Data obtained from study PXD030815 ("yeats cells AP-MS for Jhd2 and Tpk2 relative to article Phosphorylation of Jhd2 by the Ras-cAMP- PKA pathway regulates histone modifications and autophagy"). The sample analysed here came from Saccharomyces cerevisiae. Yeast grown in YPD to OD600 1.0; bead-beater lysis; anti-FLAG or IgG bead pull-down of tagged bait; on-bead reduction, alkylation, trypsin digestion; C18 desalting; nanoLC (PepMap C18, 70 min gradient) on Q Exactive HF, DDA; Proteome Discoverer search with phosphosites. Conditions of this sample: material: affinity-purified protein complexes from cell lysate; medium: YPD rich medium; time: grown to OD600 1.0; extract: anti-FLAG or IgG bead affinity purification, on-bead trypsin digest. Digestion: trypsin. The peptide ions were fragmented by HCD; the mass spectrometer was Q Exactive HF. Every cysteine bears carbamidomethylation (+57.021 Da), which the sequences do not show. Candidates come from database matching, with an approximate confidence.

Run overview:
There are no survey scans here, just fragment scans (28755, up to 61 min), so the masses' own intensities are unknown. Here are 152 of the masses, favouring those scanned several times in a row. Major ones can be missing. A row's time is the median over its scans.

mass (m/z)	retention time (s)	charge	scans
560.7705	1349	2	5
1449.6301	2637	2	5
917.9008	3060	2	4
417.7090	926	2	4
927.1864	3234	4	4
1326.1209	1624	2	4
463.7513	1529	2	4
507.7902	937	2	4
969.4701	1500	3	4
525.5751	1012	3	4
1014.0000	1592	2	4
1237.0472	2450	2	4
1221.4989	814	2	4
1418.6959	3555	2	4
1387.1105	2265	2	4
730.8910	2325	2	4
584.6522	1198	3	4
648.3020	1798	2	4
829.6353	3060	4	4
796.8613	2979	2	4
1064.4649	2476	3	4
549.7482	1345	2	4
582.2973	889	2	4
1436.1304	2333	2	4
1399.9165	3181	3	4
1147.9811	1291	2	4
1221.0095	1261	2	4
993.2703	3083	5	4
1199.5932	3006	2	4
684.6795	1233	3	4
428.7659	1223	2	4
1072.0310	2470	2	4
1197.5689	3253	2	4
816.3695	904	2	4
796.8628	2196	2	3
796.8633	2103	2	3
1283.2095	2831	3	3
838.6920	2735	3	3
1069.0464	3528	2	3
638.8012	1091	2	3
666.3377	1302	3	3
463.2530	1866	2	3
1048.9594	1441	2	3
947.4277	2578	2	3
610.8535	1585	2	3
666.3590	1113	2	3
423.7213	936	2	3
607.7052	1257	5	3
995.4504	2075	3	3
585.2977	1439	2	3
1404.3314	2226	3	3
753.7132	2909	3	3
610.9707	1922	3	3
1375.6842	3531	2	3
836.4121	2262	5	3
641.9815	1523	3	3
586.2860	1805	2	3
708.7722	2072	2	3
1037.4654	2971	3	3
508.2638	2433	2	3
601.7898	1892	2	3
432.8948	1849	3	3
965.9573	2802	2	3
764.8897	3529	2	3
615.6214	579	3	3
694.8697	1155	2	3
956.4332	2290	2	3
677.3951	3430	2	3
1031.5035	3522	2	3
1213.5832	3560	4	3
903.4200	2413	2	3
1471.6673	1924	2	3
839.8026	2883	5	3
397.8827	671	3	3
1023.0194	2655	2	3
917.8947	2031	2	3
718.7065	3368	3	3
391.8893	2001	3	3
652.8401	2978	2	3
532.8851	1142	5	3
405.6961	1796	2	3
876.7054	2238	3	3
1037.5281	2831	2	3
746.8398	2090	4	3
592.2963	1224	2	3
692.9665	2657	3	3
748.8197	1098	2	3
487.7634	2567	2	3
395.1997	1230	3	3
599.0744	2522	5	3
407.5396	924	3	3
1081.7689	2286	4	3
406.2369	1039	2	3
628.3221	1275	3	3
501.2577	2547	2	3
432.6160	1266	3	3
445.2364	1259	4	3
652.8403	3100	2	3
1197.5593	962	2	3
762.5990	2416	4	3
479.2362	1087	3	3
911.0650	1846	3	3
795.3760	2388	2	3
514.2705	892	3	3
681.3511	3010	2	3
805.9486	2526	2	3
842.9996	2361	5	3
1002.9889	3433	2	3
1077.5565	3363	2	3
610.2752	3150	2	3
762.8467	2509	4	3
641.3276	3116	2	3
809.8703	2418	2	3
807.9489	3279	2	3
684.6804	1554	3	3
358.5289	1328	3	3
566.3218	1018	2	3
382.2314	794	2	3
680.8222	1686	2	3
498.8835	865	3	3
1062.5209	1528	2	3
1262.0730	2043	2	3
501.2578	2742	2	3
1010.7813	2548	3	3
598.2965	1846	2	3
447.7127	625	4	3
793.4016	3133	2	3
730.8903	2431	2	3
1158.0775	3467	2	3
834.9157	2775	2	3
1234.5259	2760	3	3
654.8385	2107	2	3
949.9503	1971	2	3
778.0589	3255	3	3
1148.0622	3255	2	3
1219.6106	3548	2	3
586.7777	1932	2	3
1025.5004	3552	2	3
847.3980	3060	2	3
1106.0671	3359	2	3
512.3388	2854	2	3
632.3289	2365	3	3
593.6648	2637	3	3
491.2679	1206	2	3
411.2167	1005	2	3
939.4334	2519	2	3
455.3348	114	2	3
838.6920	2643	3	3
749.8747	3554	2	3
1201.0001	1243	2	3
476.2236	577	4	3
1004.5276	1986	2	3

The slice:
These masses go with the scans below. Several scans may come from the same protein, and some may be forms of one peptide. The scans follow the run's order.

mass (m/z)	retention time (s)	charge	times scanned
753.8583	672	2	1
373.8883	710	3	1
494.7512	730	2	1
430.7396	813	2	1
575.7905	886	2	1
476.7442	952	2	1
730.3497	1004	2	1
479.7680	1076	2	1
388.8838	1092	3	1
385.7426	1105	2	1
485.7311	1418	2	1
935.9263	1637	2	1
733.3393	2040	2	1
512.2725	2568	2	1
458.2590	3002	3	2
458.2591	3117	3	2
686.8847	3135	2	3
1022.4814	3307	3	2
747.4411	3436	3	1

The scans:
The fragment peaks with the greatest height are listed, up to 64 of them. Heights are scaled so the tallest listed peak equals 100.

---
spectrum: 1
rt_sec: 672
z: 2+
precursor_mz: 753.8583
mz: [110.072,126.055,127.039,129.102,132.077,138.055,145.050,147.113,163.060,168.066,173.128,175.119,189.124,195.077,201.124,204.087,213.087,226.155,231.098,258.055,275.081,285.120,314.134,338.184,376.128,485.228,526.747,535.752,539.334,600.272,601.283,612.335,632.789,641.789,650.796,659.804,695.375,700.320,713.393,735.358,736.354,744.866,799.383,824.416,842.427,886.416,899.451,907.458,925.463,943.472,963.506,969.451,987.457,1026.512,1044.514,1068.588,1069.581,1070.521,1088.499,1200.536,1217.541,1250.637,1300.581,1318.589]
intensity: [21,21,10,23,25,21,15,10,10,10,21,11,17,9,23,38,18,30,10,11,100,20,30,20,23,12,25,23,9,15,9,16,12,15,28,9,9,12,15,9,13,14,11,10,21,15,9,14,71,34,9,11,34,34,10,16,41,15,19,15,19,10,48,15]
Sequences that fit:
  NCTPKPTSTTETVA [very high, 99%]
Protein: Pyruvate kinase 1 (CDC19, P00549)
Marked peaks: {"189.12": "y2", "258.06": "b2-NH3", "275.08": "b2", "376.13": "b3", "485.23": "b9-H2O^2+", "535.75": "b10-H2O^2+", "600.27": "b11-H2O^2+", "601.28": "b5", "612.34": "PKPTST internal", "650.80": "b12-H2O^2+", "659.80": "b12^2+", "700.32": "b13-H2O^2+", "744.87": "parent-H2O^2+", "799.38": "b7", "886.42": "b8", "969.45": "b9-H2O", "987.46": "b9", "1088.50": "b10", "1200.54": "b11-NH3", "1217.54": "b11", "1300.58": "b12-H2O", "1318.59": "b12"}

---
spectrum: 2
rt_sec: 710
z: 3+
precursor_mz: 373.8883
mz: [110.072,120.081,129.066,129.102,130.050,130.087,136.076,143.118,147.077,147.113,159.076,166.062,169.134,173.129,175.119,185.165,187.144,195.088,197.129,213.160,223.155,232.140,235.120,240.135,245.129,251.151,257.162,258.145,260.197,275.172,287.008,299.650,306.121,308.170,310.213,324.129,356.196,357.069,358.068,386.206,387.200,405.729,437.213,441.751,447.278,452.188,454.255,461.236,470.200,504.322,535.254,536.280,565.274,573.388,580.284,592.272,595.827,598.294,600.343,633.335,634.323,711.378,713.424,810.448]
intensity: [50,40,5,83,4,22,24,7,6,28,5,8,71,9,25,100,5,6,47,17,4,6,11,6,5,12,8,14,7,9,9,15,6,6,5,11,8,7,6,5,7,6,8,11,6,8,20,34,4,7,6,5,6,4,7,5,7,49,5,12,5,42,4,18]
Sequences that fit:
  LVPVIHGEQK [very high, 99%]
Protein: CTP synthase 2 (URA8, P38627) (or a close relative)
Marked peaks: {"110.07": "H immonium", "129.10": "y1-H2O", "130.09": "y1-NH3", "147.11": "y1", "169.13": "VP-CO internal", "185.17": "a2", "195.09": "HG internal", "197.13": "VP internal", "213.16": "b2", "223.16": "IH-CO internal", "251.15": "IH internal", "257.16": "y2-H2O", "258.15": "y2-NH3", "275.17": "y2", "299.65": "y5^2+", "306.12": "HGE-H2O internal", "308.17": "IHG internal", "310.21": "b3", "324.13": "HGE internal", "356.20": "y6^2+", "386.21": "y3-H2O", "405.73": "y7^2+", "437.21": "IHGE internal", "452.19": "HGEQ internal", "454.26": "y8^2+", "461.24": "y4", "580.28": "y5-H2O", "598.29": "y5", "633.34": "PVIHGE internal", "711.38": "y6", "810.45": "y7"}

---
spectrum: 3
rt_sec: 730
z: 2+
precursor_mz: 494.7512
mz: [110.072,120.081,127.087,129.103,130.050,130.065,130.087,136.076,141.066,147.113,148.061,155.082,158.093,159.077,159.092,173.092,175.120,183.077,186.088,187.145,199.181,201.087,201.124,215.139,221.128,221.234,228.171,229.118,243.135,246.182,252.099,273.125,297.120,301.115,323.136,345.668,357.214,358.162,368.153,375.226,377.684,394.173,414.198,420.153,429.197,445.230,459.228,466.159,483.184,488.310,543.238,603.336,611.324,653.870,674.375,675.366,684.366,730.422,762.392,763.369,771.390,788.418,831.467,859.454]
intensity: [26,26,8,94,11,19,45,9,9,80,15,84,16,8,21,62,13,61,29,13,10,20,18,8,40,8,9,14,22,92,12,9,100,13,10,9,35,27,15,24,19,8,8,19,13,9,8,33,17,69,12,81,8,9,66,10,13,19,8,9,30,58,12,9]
Sequences that fit:
  EANADLEVK [very high, 99%]
Protein: Keratin, type I cytoskeletal 16 (KRT16, P08779, Homo sapiens) (or a close relative), a common contaminant
Marked peaks: {"129.10": "y1-H2O", "130.09": "y1-NH3", "147.11": "y1", "158.09": "AN-CO internal", "173.09": "a2", "183.08": "b2-H2O", "186.09": "AN internal", "201.09": "b2", "201.12": "DL-CO internal", "215.14": "LE-CO internal", "228.17": "y2-H2O", "229.12": "DL internal", "243.14": "LE internal", "246.18": "y2", "297.12": "b3-H2O", "301.12": "NAD internal", "357.21": "y3-H2O", "358.16": "DLE internal", "368.15": "b4-H2O", "375.23": "y3", "414.20": "NADL internal", "429.20": "ADLE internal", "483.18": "b5-H2O", "488.31": "y4", "603.34": "y5", "674.38": "y6", "771.39": "y7-NH3", "788.42": "y7", "859.45": "y8"}

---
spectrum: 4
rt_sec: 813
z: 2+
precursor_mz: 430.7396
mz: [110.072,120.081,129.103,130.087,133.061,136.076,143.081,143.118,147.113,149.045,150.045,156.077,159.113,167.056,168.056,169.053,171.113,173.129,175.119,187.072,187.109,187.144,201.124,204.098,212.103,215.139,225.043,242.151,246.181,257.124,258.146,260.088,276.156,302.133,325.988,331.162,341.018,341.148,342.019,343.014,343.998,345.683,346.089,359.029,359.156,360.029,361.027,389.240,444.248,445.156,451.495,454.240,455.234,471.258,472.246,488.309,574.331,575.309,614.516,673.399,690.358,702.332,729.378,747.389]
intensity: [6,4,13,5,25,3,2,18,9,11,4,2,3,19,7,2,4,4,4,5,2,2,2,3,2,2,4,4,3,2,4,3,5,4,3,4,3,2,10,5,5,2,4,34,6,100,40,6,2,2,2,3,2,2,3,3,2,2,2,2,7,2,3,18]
Sequences that fit:
  LGSDVIEK [very high, 99%]
Protein: Elongation factor 1-gamma 2 (TEF4, P36008)
Marked peaks: {"129.10": "y1-H2O", "130.09": "y1-NH3", "143.12": "a2", "147.11": "y1", "171.11": "b2", "258.15": "b3", "276.16": "y2", "345.68": "y6^2+", "389.24": "y3", "488.31": "y4", "729.38": "y7-H2O", "747.39": "y7"}

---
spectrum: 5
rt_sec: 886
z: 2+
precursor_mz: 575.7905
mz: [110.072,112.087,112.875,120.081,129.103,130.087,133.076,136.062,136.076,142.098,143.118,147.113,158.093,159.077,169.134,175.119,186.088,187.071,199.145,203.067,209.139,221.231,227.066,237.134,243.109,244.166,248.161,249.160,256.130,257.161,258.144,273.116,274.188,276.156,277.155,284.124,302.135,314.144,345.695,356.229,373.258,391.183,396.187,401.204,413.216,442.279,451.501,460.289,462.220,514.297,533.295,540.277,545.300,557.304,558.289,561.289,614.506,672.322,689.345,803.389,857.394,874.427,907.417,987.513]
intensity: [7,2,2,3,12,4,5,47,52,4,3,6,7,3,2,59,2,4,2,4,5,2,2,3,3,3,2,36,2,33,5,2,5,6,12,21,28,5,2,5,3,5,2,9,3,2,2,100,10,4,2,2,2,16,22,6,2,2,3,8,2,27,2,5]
Sequences that fit:
  YLANQVADEK [very high, 99%]
Protein: Elongation factor 1-gamma 2 (TEF4, P36008)
Marked peaks: {"129.10": "y1-H2O", "130.09": "y1-NH3", "136.08": "Y immonium", "147.11": "y1", "249.16": "a2", "258.14": "y2-H2O", "276.16": "y2", "277.16": "b2", "314.14": "ANQ internal", "391.18": "y3", "413.22": "ANQV internal", "462.22": "y4", "561.29": "y5", "689.35": "y6", "803.39": "y7", "857.39": "y8-NH3", "874.43": "y8", "987.51": "y9"}

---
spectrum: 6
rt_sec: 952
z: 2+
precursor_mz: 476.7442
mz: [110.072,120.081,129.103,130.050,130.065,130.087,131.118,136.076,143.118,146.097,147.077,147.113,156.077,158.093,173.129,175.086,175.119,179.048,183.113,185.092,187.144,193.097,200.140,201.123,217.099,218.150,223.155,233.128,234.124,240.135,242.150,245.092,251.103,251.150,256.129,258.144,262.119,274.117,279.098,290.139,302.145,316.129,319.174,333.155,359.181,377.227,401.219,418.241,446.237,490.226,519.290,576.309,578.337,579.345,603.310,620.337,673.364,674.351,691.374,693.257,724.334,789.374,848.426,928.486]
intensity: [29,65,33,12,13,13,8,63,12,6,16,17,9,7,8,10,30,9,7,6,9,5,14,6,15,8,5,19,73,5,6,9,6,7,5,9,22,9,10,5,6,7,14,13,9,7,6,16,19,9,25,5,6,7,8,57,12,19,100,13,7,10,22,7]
Sequences that fit:
  NFATTVGSR [very high, 99%]
Protein: T-complex protein 1 subunit alpha (TCP1, P12612)
Marked peaks: {"120.08": "F immonium", "158.09": "y1-NH3", "173.13": "TV-CO internal", "175.12": "y1", "183.11": "TV-H2O internal", "201.12": "TV internal", "234.12": "a2", "240.14": "TVG-H2O internal", "245.09": "b2-NH3", "258.14": "TVG internal", "262.12": "b2", "302.15": "y3-NH3", "316.13": "b3-NH3", "319.17": "y3", "333.16": "b3", "401.22": "y4-NH3", "418.24": "y4", "519.29": "y5", "603.31": "y6-NH3", "620.34": "y6", "673.36": "y7-H2O", "674.35": "y7-NH3", "691.37": "y7"}

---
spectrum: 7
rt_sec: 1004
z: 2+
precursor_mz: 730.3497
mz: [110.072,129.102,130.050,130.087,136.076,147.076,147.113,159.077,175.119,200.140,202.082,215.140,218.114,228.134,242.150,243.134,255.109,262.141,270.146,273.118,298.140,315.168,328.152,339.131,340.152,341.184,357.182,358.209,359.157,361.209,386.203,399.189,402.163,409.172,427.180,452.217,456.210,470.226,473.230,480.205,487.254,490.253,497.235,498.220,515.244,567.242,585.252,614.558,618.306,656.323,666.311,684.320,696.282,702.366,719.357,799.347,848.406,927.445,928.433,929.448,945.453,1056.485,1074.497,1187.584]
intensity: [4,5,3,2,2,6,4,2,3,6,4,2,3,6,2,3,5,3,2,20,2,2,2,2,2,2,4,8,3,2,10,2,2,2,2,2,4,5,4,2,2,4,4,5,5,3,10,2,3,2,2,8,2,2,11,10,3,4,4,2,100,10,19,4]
Sequences that fit:
  ASNLEPETQEVDK [very high, 99%]
Protein: CTP synthase 2 (URA8, P38627)
Marked peaks: {"129.10": "y1-H2O", "130.09": "y1-NH3", "147.11": "y1", "159.08": "b2", "200.14": "NL-CO internal", "202.08": "SN internal", "215.14": "LE-CO internal", "228.13": "NL internal", "243.13": "LE internal", "255.11": "b3-H2O", "262.14": "y2", "273.12": "b3", "315.17": "SNL internal", "328.15": "PET internal", "358.21": "a4", "359.16": "ETQ internal", "361.21": "y3", "386.20": "b4", "456.21": "PETQ internal", "473.23": "y8^2+", "487.25": "a5", "490.25": "y4", "497.24": "b5-H2O", "498.22": "b5-NH3", "515.24": "b5", "585.25": "PETQE internal", "618.31": "y5", "684.32": "PETQEV internal", "719.36": "y6", "848.41": "y7", "927.45": "y8-H2O", "928.43": "y8-NH3", "945.45": "y8", "1056.49": "y9-H2O", "1074.50": "y9", "1187.58": "y10"}

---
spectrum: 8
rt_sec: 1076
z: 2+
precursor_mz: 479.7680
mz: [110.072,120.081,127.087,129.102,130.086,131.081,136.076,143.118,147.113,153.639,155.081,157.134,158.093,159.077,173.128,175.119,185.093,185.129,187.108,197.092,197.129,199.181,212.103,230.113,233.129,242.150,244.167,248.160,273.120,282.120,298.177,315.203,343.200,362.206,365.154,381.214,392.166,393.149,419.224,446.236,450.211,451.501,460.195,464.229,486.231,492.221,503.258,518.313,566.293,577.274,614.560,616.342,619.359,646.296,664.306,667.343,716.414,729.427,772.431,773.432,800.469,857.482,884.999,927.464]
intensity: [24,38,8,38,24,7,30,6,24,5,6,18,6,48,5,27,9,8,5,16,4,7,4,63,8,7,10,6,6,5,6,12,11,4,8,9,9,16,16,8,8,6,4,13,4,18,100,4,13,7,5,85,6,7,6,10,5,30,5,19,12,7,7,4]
Sequences that fit:
  TGALLGAAER [very high, 99%]
Protein: T-complex protein 1 subunit delta (CCT4, P39078)
Marked peaks: {"131.08": "a2", "157.13": "AL-CO internal", "158.09": "y1-NH3", "159.08": "b2", "175.12": "y1", "185.13": "AL internal", "212.10": "b3-H2O", "230.11": "b3", "242.15": "GAL internal", "315.20": "a4", "343.20": "b4", "446.24": "y4", "486.23": "y5-NH3", "503.26": "y5", "616.34": "y6", "729.43": "y7", "800.47": "y8", "857.48": "y9"}

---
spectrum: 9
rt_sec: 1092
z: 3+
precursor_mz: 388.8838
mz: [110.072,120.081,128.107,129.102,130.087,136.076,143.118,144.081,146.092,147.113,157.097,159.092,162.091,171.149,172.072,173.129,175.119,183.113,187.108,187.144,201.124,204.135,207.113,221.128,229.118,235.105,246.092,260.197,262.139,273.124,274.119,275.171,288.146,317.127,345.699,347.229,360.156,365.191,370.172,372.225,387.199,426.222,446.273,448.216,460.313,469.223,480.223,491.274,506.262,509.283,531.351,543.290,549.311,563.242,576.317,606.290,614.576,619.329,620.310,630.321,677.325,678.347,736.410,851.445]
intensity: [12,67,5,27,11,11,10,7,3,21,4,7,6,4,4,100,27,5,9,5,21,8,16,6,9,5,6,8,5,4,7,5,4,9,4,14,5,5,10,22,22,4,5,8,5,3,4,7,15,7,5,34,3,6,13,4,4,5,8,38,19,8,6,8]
Sequences that fit:
  SLLDVQHPAGK [very high, 99%]
Protein: T-complex protein 1 subunit alpha (TCP1, P12612)
Marked peaks: {"110.07": "H immonium", "129.10": "y1-H2O", "130.09": "y1-NH3", "147.11": "y1", "173.13": "a2", "183.11": "b2-H2O", "187.11": "y2-NH3", "201.12": "b2", "204.14": "y2", "275.17": "y3", "365.19": "VQH internal", "372.23": "y4", "426.22": "y8^2+", "480.22": "DVQH internal", "509.28": "y5", "620.31": "y6-NH3", "736.41": "y7", "851.45": "y8"}

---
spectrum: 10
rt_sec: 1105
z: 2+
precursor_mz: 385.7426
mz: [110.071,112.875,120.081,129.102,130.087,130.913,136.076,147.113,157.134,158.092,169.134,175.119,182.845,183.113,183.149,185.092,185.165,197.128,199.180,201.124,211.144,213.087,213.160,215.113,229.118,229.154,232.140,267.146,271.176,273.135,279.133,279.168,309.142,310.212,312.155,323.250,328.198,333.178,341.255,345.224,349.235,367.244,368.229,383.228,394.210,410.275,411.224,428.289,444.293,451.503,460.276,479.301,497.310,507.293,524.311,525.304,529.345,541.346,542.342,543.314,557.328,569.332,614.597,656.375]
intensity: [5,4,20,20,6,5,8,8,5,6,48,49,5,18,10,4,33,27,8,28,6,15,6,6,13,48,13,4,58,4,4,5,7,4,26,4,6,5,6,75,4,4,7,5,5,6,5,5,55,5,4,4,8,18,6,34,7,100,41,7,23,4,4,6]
Sequences that fit:
  KVISNPL [moderate, 65%]
  other [very low, 35%]
Protein: Small ribosomal subunit protein eS24A (RPS24A, P0CX31), if the peptide is right
Marked peaks: {"211.14": "b2-NH3", "229.15": "y2", "323.25": "b3-H2O", "341.26": "b3", "410.28": "b4-H2O", "428.29": "b4", "524.31": "b5-H2O", "525.30": "b5-NH3", "543.31": "y5"}

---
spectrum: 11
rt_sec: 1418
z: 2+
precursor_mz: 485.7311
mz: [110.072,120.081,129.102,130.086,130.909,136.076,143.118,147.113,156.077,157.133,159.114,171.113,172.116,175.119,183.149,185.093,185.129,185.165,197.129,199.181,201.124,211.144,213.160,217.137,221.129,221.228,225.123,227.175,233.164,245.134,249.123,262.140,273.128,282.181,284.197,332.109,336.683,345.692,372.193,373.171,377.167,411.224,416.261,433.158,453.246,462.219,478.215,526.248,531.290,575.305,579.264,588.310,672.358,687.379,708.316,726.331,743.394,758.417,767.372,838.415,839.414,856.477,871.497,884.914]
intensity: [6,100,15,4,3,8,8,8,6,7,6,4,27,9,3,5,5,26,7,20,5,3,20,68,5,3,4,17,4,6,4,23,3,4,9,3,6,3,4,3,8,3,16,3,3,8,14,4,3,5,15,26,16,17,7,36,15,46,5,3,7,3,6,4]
Sequences that fit:
  MIFTTDDK [very high, 99%]
Protein: Pyruvate kinase 1 (CDC19, P00549)
Marked peaks: {"120.08": "F immonium", "129.10": "y1-H2O", "130.09": "y1-NH3", "147.11": "y1", "217.14": "a2", "245.13": "b2", "262.14": "y2", "332.11": "TDD internal", "377.17": "y3", "433.16": "TTDD internal", "478.22": "y4", "579.26": "y5", "708.32": "y6-H2O", "726.33": "y6", "839.41": "y7"}

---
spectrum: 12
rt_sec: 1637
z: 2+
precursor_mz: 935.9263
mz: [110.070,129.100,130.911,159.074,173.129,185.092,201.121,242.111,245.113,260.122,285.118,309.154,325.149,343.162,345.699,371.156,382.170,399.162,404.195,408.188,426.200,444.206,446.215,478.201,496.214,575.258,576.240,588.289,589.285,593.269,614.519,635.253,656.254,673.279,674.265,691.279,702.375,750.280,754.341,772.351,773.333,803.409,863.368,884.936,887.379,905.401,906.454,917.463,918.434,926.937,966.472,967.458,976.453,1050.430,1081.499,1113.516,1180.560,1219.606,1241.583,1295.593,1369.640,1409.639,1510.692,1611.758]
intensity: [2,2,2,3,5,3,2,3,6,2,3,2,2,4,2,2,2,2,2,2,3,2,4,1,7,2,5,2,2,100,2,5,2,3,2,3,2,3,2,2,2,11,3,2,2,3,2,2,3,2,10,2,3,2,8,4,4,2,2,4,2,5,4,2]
Sequences that fit:
  TGTTTNDVDYPIPPNHE [very high, 99%]
Protein: Pyruvate kinase 1 (CDC19, P00549)
Marked peaks: {"110.07": "H immonium", "159.07": "b2", "242.11": "b3-H2O", "260.12": "b3", "285.12": "y2", "309.15": "PPN internal", "343.16": "b4-H2O", "399.16": "y3", "444.21": "b5-H2O", "446.22": "PPNH internal", "478.20": "y4-H2O", "496.21": "y4", "575.26": "y5-H2O", "576.24": "y5-NH3", "593.27": "y5", "673.28": "b7-H2O", "674.27": "b7-NH3", "691.28": "b7", "772.35": "b8-H2O", "773.33": "b8-NH3", "803.41": "y7", "887.38": "b9-H2O", "905.40": "b9", "926.94": "parent-H2O^2+", "966.47": "y8", "1050.43": "b10-H2O", "1081.50": "y9", "1180.56": "y10", "1295.59": "y11", "1409.64": "y12", "1510.69": "y13", "1611.76": "y14"}

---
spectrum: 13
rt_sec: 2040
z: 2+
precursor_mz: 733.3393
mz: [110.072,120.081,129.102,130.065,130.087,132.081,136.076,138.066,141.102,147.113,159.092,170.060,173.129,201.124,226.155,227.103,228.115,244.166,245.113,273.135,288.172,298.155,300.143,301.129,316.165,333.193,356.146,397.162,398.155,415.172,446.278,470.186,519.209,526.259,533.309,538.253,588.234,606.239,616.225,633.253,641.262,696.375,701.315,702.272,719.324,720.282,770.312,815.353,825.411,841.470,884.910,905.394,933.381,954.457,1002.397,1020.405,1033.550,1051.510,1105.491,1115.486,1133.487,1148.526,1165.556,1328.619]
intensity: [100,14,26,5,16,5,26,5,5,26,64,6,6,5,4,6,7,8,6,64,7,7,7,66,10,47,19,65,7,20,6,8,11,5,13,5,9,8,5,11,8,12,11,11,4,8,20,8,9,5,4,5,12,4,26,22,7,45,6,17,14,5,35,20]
Sequences that fit:
  HYNPEEYSIWK [low, 50%]
  HYNPEEYSLWK [low, 50%]
The I/L forms fit the peaks equally well.
Protein: Elongation factor 1-gamma 2 (TEF4, P36008) (or a close relative)
Marked peaks (best match): {"110.07": "H immonium", "129.10": "y1-H2O", "130.09": "y1-NH3", "136.08": "Y immonium", "147.11": "y1", "159.09": "W immonium", "173.13": "SI-CO internal", "201.12": "SI internal", "227.10": "PE internal", "273.14": "a2", "301.13": "b2", "316.17": "y2-NH3", "333.19": "y2", "356.15": "PEE internal", "397.16": "b3-H2O", "415.17": "b3", "446.28": "y3", "470.19": "NPEE internal", "519.21": "PEEY internal", "526.26": "y8^2+", "533.31": "y4", "606.24": "PEEYS internal", "641.26": "b5", "696.38": "y5", "719.32": "PEEYSI internal", "770.31": "b6", "825.41": "y6", "933.38": "b7", "954.46": "y7", "1002.40": "b8-H2O", "1020.41": "b8", "1051.51": "y8", "1105.49": "a9", "1115.49": "b9-H2O", "1133.49": "b9", "1148.53": "y9-NH3", "1165.56": "y9", "1328.62": "y10"}

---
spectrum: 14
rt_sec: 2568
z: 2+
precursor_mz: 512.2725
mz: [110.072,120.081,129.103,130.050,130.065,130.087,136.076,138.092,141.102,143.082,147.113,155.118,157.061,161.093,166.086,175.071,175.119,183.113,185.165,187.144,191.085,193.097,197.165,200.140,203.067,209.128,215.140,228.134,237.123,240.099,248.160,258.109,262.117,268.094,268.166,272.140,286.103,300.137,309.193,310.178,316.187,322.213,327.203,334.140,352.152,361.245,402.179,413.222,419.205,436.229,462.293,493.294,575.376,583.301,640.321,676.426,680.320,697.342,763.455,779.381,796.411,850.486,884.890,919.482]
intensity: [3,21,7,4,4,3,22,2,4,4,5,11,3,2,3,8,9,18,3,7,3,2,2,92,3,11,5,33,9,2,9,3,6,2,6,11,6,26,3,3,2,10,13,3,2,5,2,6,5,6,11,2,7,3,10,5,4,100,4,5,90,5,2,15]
Sequences that fit:
  NLVGGFFNR [very high, 99%]
Protein: Elongation factor 1-gamma 2 (TEF4, P36008) (or a close relative)
Marked peaks: {"120.08": "F immonium", "175.12": "y1", "200.14": "a2", "228.13": "b2", "262.12": "FN internal", "309.19": "b3-H2O", "310.18": "b3-NH3", "327.20": "b3", "419.21": "y3-NH3", "436.23": "y3", "583.30": "y4", "640.32": "y5", "680.32": "y6-NH3", "697.34": "y6", "779.38": "y7-NH3", "796.41": "y7"}

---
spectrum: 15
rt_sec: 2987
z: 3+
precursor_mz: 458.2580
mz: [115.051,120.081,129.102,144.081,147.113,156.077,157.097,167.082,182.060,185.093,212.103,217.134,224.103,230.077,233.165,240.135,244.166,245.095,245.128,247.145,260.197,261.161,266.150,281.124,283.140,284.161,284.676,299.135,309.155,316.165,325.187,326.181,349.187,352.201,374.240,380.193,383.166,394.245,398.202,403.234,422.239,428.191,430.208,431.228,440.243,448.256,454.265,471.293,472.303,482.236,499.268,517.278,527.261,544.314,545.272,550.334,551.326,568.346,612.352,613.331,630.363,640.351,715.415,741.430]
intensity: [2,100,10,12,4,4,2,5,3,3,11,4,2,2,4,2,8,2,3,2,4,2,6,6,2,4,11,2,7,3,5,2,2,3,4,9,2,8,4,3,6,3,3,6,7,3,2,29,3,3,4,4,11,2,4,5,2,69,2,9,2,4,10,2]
Sequences that fit:
  GGPSVFIFPPNIK [very high, 99%]
Marked peaks: {"115.05": "b2", "120.08": "F immonium", "129.10": "y1-H2O", "147.11": "y1", "157.10": "PS-CO internal", "167.08": "PS-H2O internal", "185.09": "PS internal", "212.10": "b3", "217.13": "FP-CO internal", "233.17": "FI-CO internal", "245.13": "FP internal", "247.15": "VF internal", "260.20": "y2", "261.16": "FI internal", "266.15": "PSV-H2O internal", "281.12": "b4-H2O", "284.16": "PSV internal", "284.68": "y5^2+", "299.14": "b4", "309.16": "PPN internal", "325.19": "PNI internal", "374.24": "y3", "380.19": "b5-H2O", "398.20": "b5", "422.24": "PPNI internal", "431.23": "PSVF internal", "454.27": "y4-NH3", "471.29": "y4", "517.28": "a6", "527.26": "b6-H2O", "544.31": "PSVFI internal", "545.27": "b6", "568.35": "y5", "640.35": "b7-H2O", "715.42": "y6"}

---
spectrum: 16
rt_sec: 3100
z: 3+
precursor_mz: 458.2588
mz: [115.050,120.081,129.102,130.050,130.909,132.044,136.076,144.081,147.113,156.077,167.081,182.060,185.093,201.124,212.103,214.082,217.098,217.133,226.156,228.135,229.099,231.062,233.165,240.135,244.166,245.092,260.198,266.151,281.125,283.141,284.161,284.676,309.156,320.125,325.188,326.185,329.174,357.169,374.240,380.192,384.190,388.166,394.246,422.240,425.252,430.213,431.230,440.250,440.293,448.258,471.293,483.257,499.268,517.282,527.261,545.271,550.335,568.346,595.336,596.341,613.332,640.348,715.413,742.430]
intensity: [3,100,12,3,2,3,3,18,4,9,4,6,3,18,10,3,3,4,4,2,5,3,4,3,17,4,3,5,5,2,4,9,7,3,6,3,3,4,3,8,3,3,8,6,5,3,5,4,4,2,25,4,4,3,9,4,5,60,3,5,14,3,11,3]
The same precursor as scan 15, but 2 min later. Recurring here: scan 15's b6, y1, y2, y3, y4, y5, y5^2+ and y6.
Sequences that fit:
  GGPSVFIFPPNIK [very high, 99%]
Marked peaks: {"115.05": "b2", "120.08": "F immonium", "129.10": "y1-H2O", "147.11": "y1", "167.08": "PS-H2O internal", "185.09": "PS internal", "212.10": "b3", "228.14": "NI internal", "260.20": "y2", "266.15": "PSV-H2O internal", "281.13": "b4-H2O", "284.16": "PSV internal", "284.68": "y5^2+", "309.16": "PPN internal", "325.19": "PNI internal", "374.24": "y3", "380.19": "b5-H2O", "422.24": "PPNI internal", "431.23": "PSVF internal", "471.29": "y4", "527.26": "b6-H2O", "545.27": "b6", "568.35": "y5", "640.35": "b7-H2O", "715.41": "y6"}

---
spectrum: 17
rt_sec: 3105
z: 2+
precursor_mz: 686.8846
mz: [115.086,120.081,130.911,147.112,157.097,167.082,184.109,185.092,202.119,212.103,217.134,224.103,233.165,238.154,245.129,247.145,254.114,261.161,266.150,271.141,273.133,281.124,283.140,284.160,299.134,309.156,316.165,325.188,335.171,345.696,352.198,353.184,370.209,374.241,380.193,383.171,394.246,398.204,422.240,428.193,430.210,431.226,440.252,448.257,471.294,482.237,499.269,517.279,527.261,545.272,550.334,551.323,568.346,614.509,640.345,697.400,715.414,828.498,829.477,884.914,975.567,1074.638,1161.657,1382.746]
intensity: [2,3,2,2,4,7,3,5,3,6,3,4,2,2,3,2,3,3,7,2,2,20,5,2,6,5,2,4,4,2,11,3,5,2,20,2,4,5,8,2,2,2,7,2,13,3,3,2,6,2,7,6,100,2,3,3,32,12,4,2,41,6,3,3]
Same neutral mass as scan 16, in a different charge state and at about the same time. Recurring here: scan 16's b3, b6, y1, y3, y4, y5 and y6.
Sequences that fit:
  GGPSVFIFPPNIK [very high, 99%]
Marked peaks: {"120.08": "F immonium", "147.11": "y1", "157.10": "PS-CO internal", "167.08": "PS-H2O internal", "184.11": "a3", "185.09": "PS internal", "212.10": "b3", "217.13": "FP-CO internal", "233.17": "FI-CO internal", "245.13": "FP internal", "247.15": "VF internal", "261.16": "FI internal", "266.15": "PSV-H2O internal", "271.14": "a4", "281.12": "b4-H2O", "284.16": "PSV internal", "299.13": "b4", "309.16": "PPN internal", "325.19": "PNI internal", "370.21": "a5", "374.24": "y3", "380.19": "b5-H2O", "398.20": "b5", "422.24": "PPNI internal", "431.23": "PSVF internal", "471.29": "y4", "517.28": "a6", "527.26": "b6-H2O", "545.27": "b6", "551.32": "y5-NH3", "568.35": "y5", "640.35": "b7-H2O", "715.41": "y6", "828.50": "y7", "975.57": "y8", "1074.64": "y9", "1161.66": "y10"}

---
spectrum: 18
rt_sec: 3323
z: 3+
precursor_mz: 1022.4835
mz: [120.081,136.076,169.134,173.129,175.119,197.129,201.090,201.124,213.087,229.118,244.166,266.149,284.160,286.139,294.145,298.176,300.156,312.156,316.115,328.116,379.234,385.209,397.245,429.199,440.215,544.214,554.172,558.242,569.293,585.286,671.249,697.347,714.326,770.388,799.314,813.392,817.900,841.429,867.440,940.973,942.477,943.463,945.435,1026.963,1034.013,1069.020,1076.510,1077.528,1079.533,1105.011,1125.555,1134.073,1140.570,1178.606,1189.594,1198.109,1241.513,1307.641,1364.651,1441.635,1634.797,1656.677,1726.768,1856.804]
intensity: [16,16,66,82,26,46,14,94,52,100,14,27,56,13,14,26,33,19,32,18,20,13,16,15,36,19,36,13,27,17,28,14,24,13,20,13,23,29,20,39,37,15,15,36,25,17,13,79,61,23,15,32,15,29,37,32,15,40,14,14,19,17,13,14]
Sequences that fit:
  EDDPDVQISWFVNNVEVHTAQTQTHR [very high, 99%]
Marked peaks: {"120.08": "F immonium", "175.12": "y1", "312.16": "PDV internal", "328.12": "DDP internal", "440.22": "PDVQ internal", "554.17": "b5-H2O", "671.25": "b6", "770.39": "y6", "799.31": "b7", "817.90": "y14^2+", "841.43": "y7", "867.44": "y15^2+", "940.97": "y16^2+", "942.48": "y8", "1034.01": "y17^2+", "1069.02": "y18-NH3^2+", "1077.53": "y18^2+", "1079.53": "y9", "1125.56": "y19-NH3^2+", "1134.07": "y19^2+", "1178.61": "y10", "1189.59": "y20-NH3^2+", "1198.11": "y20^2+", "1307.64": "y11", "1634.80": "y14"}

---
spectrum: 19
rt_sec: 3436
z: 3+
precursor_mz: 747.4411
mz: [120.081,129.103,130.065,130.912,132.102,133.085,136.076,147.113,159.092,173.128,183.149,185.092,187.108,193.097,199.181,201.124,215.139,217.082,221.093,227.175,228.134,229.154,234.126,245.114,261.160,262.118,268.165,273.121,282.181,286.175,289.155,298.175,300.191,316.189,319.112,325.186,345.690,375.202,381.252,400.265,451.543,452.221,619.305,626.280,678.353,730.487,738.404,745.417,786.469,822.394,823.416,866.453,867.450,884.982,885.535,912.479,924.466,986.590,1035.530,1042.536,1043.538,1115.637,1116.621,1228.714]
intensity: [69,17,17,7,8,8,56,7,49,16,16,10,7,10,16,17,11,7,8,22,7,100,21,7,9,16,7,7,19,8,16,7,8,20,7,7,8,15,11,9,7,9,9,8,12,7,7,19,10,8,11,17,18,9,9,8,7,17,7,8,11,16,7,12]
Sequences that fit: no reliable match

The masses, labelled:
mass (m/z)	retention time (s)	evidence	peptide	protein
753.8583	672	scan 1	NCTPKPTSTTETVA	CDC19
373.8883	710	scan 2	LVPVIHGEQK	URA8 (or a close relative)
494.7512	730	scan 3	EANADLEVK	KRT16 of Homo sapiens (or a close relative), a contaminant
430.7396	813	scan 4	LGSDVIEK	TEF4
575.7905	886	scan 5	YLANQVADEK	TEF4
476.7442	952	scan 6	NFATTVGSR	TCP1
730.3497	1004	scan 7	ASNLEPETQEVDK	URA8
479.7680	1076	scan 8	TGALLGAAER	CCT4
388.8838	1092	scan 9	SLLDVQHPAGK	TCP1
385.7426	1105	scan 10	KVISNPL (uncertain)	RPS24A, if the peptide is right
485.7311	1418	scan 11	MIFTTDDK	CDC19
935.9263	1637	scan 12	TGTTTNDVDYPIPPNHE	CDC19
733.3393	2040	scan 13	HYNPEEYSIWK (I or L uncertain)	TEF4 (or a close relative)
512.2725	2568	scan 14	NLVGGFFNR	TEF4 (or a close relative)
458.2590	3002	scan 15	GGPSVFIFPPNIK	-
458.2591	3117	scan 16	GGPSVFIFPPNIK	-
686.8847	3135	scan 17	GGPSVFIFPPNIK	-
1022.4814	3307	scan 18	EDDPDVQISWFVNNVEVHTAQTQTHR	-
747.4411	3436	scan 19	no label	-

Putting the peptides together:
- Scans 1, 11 and 12: 3 peptides of Pyruvate kinase 1 (CDC19, P00549). These scans cover residues 92-116 and 370-383 of its 500 residues.
- Scans 2 and 7: 2 peptides of CTP synthase 2 (URA8, P38627). These scans cover residues 182-191 and 344-356 of its 578 residues. 1 of the peptides could also come from a close relative.
- Scans 4, 5, 13 and 14: 4 peptides of Elongation factor 1-gamma 2 (TEF4, P36008). These scans cover residues 68-77, 83-90, 288-298 and 315-323 of its 412 residues. 2 of the peptides could also come from a close relative.
- Scans 6 and 9: 2 peptides of T-complex protein 1 subunit alpha (TCP1, P12612). These scans cover residues 71-81 and 435-443 of its 559 residues.